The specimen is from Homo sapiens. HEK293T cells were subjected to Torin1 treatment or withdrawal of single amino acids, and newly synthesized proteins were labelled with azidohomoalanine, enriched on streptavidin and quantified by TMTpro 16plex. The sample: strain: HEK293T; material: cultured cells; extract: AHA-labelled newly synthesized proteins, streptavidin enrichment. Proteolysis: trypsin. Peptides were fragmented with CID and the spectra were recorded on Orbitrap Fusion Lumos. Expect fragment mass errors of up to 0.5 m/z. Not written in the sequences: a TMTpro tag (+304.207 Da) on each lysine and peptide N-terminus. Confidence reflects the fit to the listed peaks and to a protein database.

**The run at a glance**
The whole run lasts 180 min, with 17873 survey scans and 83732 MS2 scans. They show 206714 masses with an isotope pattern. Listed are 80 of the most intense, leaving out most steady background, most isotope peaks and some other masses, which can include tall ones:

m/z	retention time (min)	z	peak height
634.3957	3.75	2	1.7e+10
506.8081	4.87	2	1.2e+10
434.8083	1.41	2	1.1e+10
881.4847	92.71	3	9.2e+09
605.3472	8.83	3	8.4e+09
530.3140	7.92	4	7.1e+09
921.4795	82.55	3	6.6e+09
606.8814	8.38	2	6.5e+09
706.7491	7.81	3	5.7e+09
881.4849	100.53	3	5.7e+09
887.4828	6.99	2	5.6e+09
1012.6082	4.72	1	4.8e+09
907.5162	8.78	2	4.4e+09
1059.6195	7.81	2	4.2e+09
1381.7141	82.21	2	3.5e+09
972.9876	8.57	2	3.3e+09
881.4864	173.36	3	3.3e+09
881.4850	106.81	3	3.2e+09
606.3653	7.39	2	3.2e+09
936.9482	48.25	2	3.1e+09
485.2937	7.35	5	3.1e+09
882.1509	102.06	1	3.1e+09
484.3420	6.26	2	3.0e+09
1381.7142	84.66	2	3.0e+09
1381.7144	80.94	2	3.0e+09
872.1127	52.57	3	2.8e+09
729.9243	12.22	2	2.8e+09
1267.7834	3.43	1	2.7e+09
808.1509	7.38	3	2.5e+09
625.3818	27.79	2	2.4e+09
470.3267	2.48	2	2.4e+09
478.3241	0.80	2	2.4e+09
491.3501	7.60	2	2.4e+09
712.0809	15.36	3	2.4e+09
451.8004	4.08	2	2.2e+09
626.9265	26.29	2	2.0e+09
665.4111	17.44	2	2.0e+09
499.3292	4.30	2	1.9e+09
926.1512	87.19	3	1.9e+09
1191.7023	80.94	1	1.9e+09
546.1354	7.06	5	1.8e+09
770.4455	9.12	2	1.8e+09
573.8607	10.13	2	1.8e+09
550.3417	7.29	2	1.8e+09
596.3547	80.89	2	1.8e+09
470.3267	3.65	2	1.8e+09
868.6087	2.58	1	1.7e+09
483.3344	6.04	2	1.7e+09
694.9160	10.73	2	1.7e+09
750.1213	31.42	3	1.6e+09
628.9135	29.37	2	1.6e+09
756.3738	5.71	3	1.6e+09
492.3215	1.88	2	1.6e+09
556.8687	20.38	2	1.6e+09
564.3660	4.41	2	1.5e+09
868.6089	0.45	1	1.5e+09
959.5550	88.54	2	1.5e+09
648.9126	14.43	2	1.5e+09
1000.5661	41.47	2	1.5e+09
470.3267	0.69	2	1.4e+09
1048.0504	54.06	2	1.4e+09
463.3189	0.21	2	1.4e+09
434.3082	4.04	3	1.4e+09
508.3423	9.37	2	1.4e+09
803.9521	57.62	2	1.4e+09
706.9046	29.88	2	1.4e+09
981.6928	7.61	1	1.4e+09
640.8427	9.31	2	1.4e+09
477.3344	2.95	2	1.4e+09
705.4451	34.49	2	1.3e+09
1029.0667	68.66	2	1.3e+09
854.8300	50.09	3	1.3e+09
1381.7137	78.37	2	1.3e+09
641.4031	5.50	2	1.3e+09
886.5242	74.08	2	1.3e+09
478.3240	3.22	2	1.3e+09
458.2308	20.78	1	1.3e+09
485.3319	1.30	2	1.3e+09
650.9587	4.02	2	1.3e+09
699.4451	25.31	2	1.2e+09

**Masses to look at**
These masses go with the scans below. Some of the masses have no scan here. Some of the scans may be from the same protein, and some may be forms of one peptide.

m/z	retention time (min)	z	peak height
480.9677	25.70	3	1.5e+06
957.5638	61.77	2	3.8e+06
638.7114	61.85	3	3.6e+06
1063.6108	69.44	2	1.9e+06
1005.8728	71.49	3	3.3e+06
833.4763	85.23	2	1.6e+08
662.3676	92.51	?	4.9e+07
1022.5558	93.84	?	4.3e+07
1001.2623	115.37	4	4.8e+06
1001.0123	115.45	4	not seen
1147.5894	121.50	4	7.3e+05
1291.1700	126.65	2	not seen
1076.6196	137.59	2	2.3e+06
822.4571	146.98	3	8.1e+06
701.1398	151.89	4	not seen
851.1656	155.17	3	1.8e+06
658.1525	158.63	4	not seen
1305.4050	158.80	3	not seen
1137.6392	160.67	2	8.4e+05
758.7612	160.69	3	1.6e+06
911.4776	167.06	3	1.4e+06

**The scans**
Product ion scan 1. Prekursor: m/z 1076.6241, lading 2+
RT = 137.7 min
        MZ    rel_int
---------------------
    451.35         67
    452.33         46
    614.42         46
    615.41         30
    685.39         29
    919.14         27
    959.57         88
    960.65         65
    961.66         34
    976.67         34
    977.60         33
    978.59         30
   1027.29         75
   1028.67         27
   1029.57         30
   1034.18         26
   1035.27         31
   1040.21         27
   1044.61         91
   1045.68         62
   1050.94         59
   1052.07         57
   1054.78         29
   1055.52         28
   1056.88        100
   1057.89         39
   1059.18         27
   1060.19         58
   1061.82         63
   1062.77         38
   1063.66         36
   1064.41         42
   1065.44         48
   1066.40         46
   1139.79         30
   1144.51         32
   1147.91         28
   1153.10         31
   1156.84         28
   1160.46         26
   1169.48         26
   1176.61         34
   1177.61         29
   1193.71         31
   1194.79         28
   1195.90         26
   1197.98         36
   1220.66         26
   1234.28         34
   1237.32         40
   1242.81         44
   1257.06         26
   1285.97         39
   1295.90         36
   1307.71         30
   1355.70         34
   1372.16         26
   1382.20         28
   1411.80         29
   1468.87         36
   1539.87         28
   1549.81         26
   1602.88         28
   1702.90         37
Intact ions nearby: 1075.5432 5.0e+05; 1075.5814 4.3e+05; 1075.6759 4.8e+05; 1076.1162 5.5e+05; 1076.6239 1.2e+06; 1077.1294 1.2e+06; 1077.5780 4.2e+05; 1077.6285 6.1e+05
Best hit: FVFFNIPQIQYK 0.90
Peak identities:
y1+	451.35
y2+	614.42
b5+	959.57
b5+ 13C	960.65
b6-H2O+	1054.78
b6-NH3+	1055.52
b7+	1169.48
y7+	1193.71
y7+ 13C	1194.79
y8+	1307.71

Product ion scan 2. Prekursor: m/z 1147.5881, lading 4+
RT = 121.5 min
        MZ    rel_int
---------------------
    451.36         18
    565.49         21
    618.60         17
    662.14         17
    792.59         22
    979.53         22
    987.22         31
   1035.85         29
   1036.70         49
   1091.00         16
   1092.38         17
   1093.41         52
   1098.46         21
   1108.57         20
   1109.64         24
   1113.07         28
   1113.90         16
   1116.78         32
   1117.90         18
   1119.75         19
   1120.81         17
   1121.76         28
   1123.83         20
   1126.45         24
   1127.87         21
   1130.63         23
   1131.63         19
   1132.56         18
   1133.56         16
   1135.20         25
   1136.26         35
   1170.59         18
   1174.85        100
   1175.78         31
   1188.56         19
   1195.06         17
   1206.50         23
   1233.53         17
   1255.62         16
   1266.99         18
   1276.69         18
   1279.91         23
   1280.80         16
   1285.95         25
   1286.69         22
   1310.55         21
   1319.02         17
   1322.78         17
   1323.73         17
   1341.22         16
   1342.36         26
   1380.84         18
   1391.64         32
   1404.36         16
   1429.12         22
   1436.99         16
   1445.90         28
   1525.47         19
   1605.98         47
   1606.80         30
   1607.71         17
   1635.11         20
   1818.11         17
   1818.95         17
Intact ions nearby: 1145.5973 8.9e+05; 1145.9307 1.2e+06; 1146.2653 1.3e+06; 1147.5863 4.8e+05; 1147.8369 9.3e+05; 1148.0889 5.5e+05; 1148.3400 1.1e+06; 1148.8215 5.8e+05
Best hit: YM[Oxidation]GSHIPESPLQFYVNYPNSGSVSAYGPGLVYGVANK 0.90
Peak identities:
y1+	451.36
y2+	565.49
b8++	618.60
y5+	792.59
b15++	1035.85
y7-H2O+	1036.70
b19++	1279.91
b9+	1322.78
b9+ 13C	1323.73
a10+	1391.64

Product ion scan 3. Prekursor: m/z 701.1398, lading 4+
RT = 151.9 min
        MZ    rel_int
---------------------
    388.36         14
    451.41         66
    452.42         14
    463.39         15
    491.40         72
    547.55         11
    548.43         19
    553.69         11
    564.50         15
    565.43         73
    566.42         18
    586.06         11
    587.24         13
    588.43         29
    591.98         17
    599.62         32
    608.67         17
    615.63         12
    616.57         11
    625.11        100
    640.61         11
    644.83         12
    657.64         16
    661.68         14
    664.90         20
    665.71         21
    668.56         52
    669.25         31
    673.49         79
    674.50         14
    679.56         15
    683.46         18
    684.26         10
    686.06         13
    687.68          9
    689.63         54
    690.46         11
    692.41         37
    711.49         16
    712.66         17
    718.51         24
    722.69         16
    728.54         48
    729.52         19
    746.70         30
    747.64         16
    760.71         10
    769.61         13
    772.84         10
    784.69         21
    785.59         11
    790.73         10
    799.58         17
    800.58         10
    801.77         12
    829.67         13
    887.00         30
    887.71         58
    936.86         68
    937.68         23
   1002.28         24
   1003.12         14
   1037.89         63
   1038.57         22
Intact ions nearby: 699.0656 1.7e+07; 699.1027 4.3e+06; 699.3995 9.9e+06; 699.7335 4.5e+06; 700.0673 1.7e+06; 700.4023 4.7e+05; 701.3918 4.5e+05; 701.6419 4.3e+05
Best hit: HYLPLSSILDTLDVMAYNK 0.99
Peak identities:
y1+	451.41
y1+ 13C	452.42
y2-NH3+	548.43
y2+	565.43
y2+ 13C	566.42
b8++	608.67
b9++	664.90
y3-NH3+	711.49
b3+	718.51
b10++	722.69
y3+	728.54
y3+ 13C	729.52
y4+	799.58
y4+ 13C	800.58
b12++	829.67
b13++	887.00
b14++	936.86
b15++	1002.28
b16++	1037.89

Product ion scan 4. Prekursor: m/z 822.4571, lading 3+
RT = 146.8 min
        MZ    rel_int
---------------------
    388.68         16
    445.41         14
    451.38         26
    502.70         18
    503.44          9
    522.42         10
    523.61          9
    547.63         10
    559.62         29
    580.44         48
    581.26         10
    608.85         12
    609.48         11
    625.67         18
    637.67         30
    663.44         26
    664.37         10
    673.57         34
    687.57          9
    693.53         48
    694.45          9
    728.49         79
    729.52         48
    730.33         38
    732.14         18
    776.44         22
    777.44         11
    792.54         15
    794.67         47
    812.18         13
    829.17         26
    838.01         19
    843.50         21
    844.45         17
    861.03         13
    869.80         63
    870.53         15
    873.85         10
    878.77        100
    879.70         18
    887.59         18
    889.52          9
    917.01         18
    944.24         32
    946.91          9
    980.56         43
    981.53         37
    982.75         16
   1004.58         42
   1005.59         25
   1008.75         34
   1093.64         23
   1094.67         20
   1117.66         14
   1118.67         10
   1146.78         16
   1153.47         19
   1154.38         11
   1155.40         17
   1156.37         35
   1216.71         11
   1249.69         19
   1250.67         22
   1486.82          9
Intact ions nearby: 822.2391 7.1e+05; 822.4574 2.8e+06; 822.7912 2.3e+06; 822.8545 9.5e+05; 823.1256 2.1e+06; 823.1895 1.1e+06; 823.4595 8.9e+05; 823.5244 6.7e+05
Best hit: DQDILDLVGVLHDPETLLR 0.99
Peak identities:
y9++	547.63
y11++	625.67
b9++	637.67
b3+	663.44
b3+ 13C	664.37
y6+	728.49
y6+ 13C	729.52
b4+	776.44
b4+ 13C	777.44
b12++	812.18
y7+	843.50
b13++	869.80
b5+	889.52
y8+	980.56
b6+	1004.58
b6+ 13C	1005.59
y9+	1093.64
y9+ 13C	1094.67
b7+	1117.66
b7+ 13C	1118.67
b8+	1216.71
y11+	1249.69

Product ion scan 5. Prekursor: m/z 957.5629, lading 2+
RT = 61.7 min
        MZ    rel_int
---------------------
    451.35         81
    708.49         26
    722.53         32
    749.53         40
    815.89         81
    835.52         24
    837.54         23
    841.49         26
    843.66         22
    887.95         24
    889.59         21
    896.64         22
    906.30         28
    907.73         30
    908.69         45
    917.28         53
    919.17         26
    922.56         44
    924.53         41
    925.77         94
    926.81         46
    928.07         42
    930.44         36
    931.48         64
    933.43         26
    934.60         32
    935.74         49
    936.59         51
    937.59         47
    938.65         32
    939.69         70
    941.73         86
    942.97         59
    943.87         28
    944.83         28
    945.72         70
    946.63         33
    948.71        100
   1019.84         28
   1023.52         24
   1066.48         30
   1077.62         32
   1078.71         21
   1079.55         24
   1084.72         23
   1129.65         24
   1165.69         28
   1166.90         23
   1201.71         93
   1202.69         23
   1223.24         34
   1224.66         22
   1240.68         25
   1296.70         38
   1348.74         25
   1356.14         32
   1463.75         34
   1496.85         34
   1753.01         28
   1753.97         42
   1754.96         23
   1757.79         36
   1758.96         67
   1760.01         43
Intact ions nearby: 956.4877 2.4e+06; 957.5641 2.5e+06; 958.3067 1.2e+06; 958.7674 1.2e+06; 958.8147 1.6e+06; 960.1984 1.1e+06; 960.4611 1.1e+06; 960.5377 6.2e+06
Best hit: LTVMSLQESGLK 0.99
Peak identities:
y1+	451.35
y4+	708.49
b4+	749.53
y5+	837.54
p-H2O++	948.71
b7+	1077.62
y8+	1165.69
y9+	1296.70
b11+	1463.75
y11+	1496.85

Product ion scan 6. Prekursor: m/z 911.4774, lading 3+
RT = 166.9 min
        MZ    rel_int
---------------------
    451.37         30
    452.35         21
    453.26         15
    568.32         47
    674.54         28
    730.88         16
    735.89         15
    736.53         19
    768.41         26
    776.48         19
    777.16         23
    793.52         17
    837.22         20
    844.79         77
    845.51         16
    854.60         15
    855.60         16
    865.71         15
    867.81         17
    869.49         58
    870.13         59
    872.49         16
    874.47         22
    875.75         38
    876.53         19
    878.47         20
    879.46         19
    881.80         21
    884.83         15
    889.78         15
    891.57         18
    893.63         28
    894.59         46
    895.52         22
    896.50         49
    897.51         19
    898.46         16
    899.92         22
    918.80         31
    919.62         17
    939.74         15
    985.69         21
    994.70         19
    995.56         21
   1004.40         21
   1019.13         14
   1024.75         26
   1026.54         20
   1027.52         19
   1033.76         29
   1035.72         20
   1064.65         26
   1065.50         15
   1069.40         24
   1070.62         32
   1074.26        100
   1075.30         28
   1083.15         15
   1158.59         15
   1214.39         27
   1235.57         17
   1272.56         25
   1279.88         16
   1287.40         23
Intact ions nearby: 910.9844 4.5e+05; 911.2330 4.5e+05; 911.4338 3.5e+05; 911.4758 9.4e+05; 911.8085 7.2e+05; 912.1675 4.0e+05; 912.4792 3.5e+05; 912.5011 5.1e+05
Best hit: FPLMTPQDLINYVQTVDFMR 0.99
Peak identities:
y3+	453.26
y4+	568.32
b10++	730.88
y6+	768.41
b4+	793.52
b12++	869.49
y7-H2O+	878.47
b5+	894.59
b5+ 13C	895.52
y7+	896.50
y7+ 13C	897.51
b13++	918.80
y8+	995.56
b15-H2O++	1024.75
b15++	1033.76
b16-H2O++	1074.26
b16++	1083.15
y9+	1158.59
b18++	1214.39
y10+	1272.56
b19++	1279.88

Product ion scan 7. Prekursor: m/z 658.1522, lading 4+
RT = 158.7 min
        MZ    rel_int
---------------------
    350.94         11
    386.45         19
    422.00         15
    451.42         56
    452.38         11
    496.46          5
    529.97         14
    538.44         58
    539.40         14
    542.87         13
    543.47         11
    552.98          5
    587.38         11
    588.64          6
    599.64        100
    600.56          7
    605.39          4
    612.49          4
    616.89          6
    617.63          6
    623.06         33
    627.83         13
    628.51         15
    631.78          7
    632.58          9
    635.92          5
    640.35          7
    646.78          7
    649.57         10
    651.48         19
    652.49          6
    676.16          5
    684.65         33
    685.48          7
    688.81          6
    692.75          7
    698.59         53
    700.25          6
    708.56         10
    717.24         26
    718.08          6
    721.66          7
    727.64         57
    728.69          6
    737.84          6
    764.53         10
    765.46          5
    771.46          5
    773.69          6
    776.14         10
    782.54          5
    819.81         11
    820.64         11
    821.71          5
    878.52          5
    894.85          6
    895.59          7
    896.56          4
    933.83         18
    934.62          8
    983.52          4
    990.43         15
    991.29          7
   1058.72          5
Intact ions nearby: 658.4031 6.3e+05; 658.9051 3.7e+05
Best hit: GPQLAAQNLGISLANLLLSK 0.99
Peak identities:
b4++	350.94
b5++	386.45
y1+	451.42
y1+ 13C	452.38
y2+	538.44
y2+ 13C	539.40
b3+	587.38
b9++	599.64
b10++	627.83
y3+	651.48
y3+ 13C	652.49
b11++	684.65
y11++	717.24
y4+	764.53
y4+ 13C	765.46
b5+	771.46
y12++	773.69
y14++	894.85
b16++	933.83
b17++	990.43

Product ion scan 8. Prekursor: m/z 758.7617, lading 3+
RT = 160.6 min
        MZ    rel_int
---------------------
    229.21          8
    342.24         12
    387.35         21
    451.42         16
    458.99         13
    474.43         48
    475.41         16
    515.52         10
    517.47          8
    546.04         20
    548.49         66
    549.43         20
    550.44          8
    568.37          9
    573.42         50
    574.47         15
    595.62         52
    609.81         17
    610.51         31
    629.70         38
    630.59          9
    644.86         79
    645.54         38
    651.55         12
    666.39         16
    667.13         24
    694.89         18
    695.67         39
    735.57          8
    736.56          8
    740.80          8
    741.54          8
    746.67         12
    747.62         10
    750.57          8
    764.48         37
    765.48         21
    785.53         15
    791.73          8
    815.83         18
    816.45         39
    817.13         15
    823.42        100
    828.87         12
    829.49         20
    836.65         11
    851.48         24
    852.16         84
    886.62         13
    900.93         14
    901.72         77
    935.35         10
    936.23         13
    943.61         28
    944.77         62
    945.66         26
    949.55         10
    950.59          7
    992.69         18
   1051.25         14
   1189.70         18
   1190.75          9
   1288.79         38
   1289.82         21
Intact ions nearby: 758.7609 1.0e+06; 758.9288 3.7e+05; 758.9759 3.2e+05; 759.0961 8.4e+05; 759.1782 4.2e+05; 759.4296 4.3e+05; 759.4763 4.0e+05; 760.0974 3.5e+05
Best hit: NMTIPEDILGEIAVSIVR 0.99
Peak identities:
y3+	387.35
y4+	474.43
y4+ 13C	475.41
y5+	573.42
y5+ 13C	574.47
b3+	651.55
b9++	666.39
b10++	694.89
b11-H2O++	750.57
b4+	764.48
b4+ 13C	765.48
b13++	851.48
y8+	886.62
b14++	900.93
y9+	943.61
b15++	944.77

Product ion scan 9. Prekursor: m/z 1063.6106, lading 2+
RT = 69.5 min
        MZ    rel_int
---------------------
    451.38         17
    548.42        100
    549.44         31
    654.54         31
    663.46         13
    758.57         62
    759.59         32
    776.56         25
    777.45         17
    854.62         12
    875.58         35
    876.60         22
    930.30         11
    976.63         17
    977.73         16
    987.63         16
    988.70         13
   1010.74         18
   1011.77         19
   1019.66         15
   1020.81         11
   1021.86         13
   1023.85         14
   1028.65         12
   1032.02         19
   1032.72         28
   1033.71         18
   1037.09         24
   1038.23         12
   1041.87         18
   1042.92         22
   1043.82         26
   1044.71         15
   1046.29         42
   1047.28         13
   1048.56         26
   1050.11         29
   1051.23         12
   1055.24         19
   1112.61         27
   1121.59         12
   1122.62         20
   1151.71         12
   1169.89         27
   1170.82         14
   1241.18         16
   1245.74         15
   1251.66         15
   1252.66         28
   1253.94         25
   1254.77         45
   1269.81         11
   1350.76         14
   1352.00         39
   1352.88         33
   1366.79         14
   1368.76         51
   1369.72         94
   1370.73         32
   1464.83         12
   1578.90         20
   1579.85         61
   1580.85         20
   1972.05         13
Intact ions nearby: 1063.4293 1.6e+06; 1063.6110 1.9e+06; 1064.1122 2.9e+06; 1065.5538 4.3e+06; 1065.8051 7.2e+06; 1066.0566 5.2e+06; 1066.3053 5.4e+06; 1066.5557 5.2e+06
Best hit: MQVLVTYGGDPIPK 0.99
Peak identities:
y1+	451.38
y2+	548.42
y2+ 13C	549.44
b3+	663.46
y4+	758.57
y4+ 13C	759.59
b4+	776.56
b5+	875.58
b5+ 13C	876.60
b6+	976.63
y7+	987.63
b7-H2O+	1121.59
b7-NH3+	1122.62
y9+	1251.66
y10+ or b10-H2O+	1350.76
b10+	1368.76
b12+	1578.90

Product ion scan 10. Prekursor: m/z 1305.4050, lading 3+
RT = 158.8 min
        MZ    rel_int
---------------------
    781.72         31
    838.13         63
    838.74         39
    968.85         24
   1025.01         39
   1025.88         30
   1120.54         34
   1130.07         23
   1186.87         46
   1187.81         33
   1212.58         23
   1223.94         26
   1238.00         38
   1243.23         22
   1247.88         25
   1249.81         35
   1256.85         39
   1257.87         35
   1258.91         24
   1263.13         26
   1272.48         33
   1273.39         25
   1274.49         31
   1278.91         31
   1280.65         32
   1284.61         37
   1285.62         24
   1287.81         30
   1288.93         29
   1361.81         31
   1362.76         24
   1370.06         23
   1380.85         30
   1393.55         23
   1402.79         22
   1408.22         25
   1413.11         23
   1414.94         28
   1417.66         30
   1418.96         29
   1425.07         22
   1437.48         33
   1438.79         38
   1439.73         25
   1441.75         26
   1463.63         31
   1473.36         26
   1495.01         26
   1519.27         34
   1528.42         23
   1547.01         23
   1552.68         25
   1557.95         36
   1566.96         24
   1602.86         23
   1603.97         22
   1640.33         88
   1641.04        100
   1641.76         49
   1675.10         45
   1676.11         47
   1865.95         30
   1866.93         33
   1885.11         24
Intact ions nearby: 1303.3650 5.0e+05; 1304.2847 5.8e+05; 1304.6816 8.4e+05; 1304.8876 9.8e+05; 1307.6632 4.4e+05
Best hit: unknown

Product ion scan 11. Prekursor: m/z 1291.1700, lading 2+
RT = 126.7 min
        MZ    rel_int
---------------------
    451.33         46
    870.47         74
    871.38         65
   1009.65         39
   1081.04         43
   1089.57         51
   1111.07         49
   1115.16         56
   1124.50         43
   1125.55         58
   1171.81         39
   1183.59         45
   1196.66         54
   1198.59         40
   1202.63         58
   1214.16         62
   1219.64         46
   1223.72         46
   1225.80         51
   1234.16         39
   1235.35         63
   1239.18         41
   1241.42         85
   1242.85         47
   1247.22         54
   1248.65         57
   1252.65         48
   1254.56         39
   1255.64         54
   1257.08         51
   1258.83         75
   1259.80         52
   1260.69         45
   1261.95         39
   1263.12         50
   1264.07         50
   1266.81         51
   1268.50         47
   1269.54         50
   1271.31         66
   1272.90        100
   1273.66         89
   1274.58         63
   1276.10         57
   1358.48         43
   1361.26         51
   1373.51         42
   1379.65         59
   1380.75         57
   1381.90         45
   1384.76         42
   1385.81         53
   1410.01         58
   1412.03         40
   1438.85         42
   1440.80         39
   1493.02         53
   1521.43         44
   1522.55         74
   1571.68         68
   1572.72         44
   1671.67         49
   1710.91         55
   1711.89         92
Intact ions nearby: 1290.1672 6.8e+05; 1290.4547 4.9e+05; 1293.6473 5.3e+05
Best hit: EGTYDGSWALADVMSQLK via the M+2 peak 0.65 or EGTYDGSWALADVMSQ[Deamidated]LK via the M+1 peak 0.10 or something else 0.25
The 1 Da shift has two readings: isotope or deamidation.
Peak identities for the leading candidate:
y1+	451.33
b5+	870.47
y6+	1009.65
y7+	1124.50
y10+	1379.65
y10+ 13C	1380.75
b10+	1384.76

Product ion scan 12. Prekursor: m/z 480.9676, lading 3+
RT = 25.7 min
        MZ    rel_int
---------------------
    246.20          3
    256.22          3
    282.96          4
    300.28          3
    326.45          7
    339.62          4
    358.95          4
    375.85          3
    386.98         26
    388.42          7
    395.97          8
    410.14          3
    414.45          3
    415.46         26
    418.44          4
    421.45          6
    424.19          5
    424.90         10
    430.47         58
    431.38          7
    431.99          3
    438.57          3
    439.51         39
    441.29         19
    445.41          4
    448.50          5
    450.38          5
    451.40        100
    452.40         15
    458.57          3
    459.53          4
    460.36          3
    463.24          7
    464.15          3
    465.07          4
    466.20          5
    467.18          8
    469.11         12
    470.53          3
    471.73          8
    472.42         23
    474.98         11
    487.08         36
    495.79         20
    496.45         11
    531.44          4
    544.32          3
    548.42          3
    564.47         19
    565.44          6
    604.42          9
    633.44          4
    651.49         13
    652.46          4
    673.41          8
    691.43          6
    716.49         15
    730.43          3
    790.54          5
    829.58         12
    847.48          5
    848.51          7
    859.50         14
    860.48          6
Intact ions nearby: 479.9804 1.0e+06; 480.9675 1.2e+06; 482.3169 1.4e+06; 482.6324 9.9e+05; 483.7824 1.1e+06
Best hit: DLASVSLK 0.95
Peak identities:
y4++	375.85
b5-H2O++	386.98
b5++	395.97
b6-H2O++	430.47
b6++	439.51
y1+	451.40
y1+ 13C	452.40
p-H2O+++	474.98
b7-H2O++	487.08
b7++	495.79
y2+	564.47
y2+ 13C	565.44
b3+	604.42
y3-H2O+	633.44
y3+	651.49
y3+ 13C	652.46
b4-H2O+	673.41
b4+	691.43
b5+	790.54
b6-H2O+	859.50
b6-H2O+ 13C	860.48

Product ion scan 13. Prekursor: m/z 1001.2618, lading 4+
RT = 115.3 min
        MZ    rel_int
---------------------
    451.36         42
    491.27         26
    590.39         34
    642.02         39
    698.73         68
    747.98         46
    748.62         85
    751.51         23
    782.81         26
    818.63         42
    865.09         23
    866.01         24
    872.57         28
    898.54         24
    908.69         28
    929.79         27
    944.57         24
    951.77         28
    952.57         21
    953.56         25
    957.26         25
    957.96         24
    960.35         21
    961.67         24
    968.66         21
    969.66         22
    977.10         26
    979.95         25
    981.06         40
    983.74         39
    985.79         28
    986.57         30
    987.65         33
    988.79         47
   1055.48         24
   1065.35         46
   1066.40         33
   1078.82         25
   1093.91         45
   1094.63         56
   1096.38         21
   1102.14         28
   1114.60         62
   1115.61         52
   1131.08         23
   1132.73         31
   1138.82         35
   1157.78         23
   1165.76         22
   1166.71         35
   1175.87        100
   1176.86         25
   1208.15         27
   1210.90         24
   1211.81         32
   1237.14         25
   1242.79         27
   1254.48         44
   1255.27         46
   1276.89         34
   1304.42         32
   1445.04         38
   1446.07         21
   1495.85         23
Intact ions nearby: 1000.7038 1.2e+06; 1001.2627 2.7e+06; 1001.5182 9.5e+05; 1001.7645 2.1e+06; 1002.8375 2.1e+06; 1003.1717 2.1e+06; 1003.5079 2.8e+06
Best hit: VGEPGQAGNPALVSAYGTGLEGGTTGIQSEFFINTTR via the M+1 peak 0.80 or VGEPGQAGN[Deamidated]PALVSAYGTGLEGGTTGIQSEFFINTTR 0.05 or something else 0.15
Peak identities for the leading candidate:
y4+	491.27
b3+	590.39
y6+	751.51
y16++	865.09
b6+	872.57
y7+	898.54
b16++	908.69
y17++	929.79
y18-H2O++	977.10
b18++	987.65
y20++	1065.35
y21++	1093.91
y9+ or b9+	1114.60
b22++	1165.76
y23++	1210.90
b10+	1211.81
y10+	1242.79
y24++	1254.48
y13-H2O+	1495.85

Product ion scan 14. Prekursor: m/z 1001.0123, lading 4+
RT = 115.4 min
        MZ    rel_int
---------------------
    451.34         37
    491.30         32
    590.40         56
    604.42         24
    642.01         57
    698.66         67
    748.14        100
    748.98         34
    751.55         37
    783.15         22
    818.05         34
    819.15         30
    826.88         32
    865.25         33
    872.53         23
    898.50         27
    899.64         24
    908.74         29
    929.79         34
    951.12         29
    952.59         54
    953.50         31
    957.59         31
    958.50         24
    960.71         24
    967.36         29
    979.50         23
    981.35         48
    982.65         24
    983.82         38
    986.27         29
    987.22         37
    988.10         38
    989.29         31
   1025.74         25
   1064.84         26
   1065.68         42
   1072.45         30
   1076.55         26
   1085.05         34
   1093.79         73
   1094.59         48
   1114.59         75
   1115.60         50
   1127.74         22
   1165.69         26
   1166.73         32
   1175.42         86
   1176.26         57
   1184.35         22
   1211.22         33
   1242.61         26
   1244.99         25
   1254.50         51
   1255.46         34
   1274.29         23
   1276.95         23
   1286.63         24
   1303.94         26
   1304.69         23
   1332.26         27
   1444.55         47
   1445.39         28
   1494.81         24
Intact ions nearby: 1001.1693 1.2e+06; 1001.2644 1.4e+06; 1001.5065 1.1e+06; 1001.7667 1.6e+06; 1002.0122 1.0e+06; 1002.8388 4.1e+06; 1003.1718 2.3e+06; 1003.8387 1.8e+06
Best hit: VGEPGQAGNPALVSAYGTGLEGGTTGIQSEFFINTTR 0.90
Peak identities:
y4+	491.30
b3+	590.40
y5+	604.42
y6+	751.55
b6+	872.53
y7+	898.50
b16++	908.74
b8-H2O+	982.65
y18++	986.27
b20++	1072.45
y21++	1093.79
y9+ or b9+	1114.59
b22++	1165.69
y22++	1175.42
y10+	1242.61
y24++	1254.50
y25++	1303.94
y28++ or b28++	1444.55
b13+	1494.81

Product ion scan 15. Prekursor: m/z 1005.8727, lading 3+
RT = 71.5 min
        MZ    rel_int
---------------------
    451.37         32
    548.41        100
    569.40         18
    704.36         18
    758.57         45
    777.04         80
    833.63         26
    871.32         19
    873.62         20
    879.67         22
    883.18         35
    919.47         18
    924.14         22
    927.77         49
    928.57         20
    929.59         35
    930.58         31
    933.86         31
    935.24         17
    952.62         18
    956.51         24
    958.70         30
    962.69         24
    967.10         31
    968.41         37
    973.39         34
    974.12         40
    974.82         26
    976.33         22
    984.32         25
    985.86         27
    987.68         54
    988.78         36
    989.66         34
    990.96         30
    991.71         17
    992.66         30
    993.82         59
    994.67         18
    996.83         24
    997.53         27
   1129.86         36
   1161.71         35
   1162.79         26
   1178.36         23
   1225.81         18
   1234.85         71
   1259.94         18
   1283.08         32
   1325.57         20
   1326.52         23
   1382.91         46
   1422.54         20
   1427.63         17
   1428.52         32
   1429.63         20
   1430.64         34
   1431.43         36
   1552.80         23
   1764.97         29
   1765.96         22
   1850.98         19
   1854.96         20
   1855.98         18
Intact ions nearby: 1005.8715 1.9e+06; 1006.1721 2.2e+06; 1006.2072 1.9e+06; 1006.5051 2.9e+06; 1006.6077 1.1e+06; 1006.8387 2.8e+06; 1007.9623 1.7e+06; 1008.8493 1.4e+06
Against scan 9, this peptide measures about 889.39 Da heavier. Shared peaks include that scan's y1+, y2+, y4+ and y7+. Moved by the same mass: that scan's b3+ to 1552.80 (b11+ here), b5+ to 1764.97 (b13+ here).
Best hit: YTPTQQGNMQVLVTYGGDPIPK 0.99
Peak identities:
y1+	451.37
y2+	548.41
b2+	569.40
y4+	758.57
b11++	777.04
b12++	833.63
y5+	873.62
b13++	883.18
y6+	930.58
b14++	933.86
y15++	968.41
y7+	987.68
y7+ 13C	988.78
y16++	997.53
b18++	1129.86
b19++	1178.36
b20-H2O++	1225.81
b20++	1234.85
b21++	1283.08
b9+	1325.57
b11+	1552.80
b13+	1764.97
b13+ 13C	1765.96

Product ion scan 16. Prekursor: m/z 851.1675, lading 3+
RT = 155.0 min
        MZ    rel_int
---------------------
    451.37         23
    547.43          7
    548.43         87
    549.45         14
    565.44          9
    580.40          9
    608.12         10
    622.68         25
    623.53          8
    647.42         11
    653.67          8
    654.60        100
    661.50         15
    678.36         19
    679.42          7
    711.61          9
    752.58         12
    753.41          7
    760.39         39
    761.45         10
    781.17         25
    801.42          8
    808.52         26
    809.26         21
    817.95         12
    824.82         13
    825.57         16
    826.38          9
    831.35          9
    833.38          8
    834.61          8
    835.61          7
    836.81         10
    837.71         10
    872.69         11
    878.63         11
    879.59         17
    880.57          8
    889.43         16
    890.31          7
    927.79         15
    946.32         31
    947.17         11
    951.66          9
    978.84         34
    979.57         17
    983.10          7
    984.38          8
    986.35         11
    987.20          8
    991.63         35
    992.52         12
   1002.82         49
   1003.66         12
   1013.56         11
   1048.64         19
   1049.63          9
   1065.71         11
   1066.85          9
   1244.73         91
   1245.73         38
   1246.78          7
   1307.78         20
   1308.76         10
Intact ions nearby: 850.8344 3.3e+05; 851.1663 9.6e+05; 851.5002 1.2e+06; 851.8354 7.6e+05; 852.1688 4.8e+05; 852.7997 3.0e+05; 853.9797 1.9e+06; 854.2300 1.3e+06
Best hit: ISEMLLGPVPPSFAFLPK 0.99
Peak identities:
y1+	451.37
y2+	548.43
y2+ 13C	549.45
y9++	654.60
y3+	661.50
y11++	752.58
y12++	781.17
y4+	808.52
b14++	872.69
b5+	878.63
y5+	879.59
y5+ 13C	880.57
b15++	946.32
b6+	991.63
b6+ 13C	992.52
b16++	1002.82
b7+	1048.64
b7+ 13C	1049.63
b9+	1244.73
b9+ 13C	1245.73
y9+	1307.78
y9+ 13C	1308.76

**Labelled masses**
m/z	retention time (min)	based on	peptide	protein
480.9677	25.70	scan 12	DLASVSLK	DDX27
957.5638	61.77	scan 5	LTVMSLQESGLK	FLNB
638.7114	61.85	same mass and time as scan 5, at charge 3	LTVMSLQESGLK	FLNB
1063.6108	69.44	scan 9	MQVLVTYGGDPIPK	FLNB
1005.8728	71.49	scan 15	YTPTQQGNMQVLVTYGGDPIPK	FLNB
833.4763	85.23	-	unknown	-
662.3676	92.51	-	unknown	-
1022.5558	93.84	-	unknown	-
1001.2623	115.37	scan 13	VGEPGQAGNPALVSAYGTGLEGGTTGIQSEFFINTTR via the M+1 peak (modification uncertain)	FLNB
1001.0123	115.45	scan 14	VGEPGQAGNPALVSAYGTGLEGGTTGIQSEFFINTTR	FLNB
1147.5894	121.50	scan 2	YM[Oxidation]GSHIPESPLQFYVNYPNSGSVSAYGPGLVYGVANK	FLNB
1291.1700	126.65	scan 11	EGTYDGSWALADVMSQLK via the M+2 peak (uncertain)	DDX27, if the peptide is right
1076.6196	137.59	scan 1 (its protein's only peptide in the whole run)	FVFFNIPQIQYK	MRPS25 (rests on one peptide)
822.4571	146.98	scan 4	DQDILDLVGVLHDPETLLR	HMBS
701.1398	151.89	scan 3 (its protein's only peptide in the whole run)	HYLPLSSILDTLDVMAYNK	HEXA (rests on one peptide)
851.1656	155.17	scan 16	ISEMLLGPVPPSFAFLPK	DUS3L
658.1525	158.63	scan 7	GPQLAAQNLGISLANLLLSK	HMBS
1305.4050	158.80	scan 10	unknown	-
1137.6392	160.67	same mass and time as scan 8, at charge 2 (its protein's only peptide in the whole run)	NMTIPEDILGEIAVSIVR	MAP2K3 (rests on one peptide)
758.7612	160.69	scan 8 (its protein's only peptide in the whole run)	NMTIPEDILGEIAVSIVR	MAP2K3 (rests on one peptide)
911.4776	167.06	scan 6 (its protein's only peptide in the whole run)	FPLMTPQDLINYVQTVDFMR	KLHL9 (rests on one peptide)

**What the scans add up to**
- Scans 2, 5, 9, 13, 14 and 15: 5 peptides of Filamin-B (FLNB, O75369). These scans cover residues 910-931, 1802-1838, 2290-2301 and 2375-2411 of its 2602 residues.
- Scans 4 and 7: 2 peptides of Porphobilinogen deaminase (HMBS, P08397). These scans cover residues 228-246 and 326-345 of its 361 residues.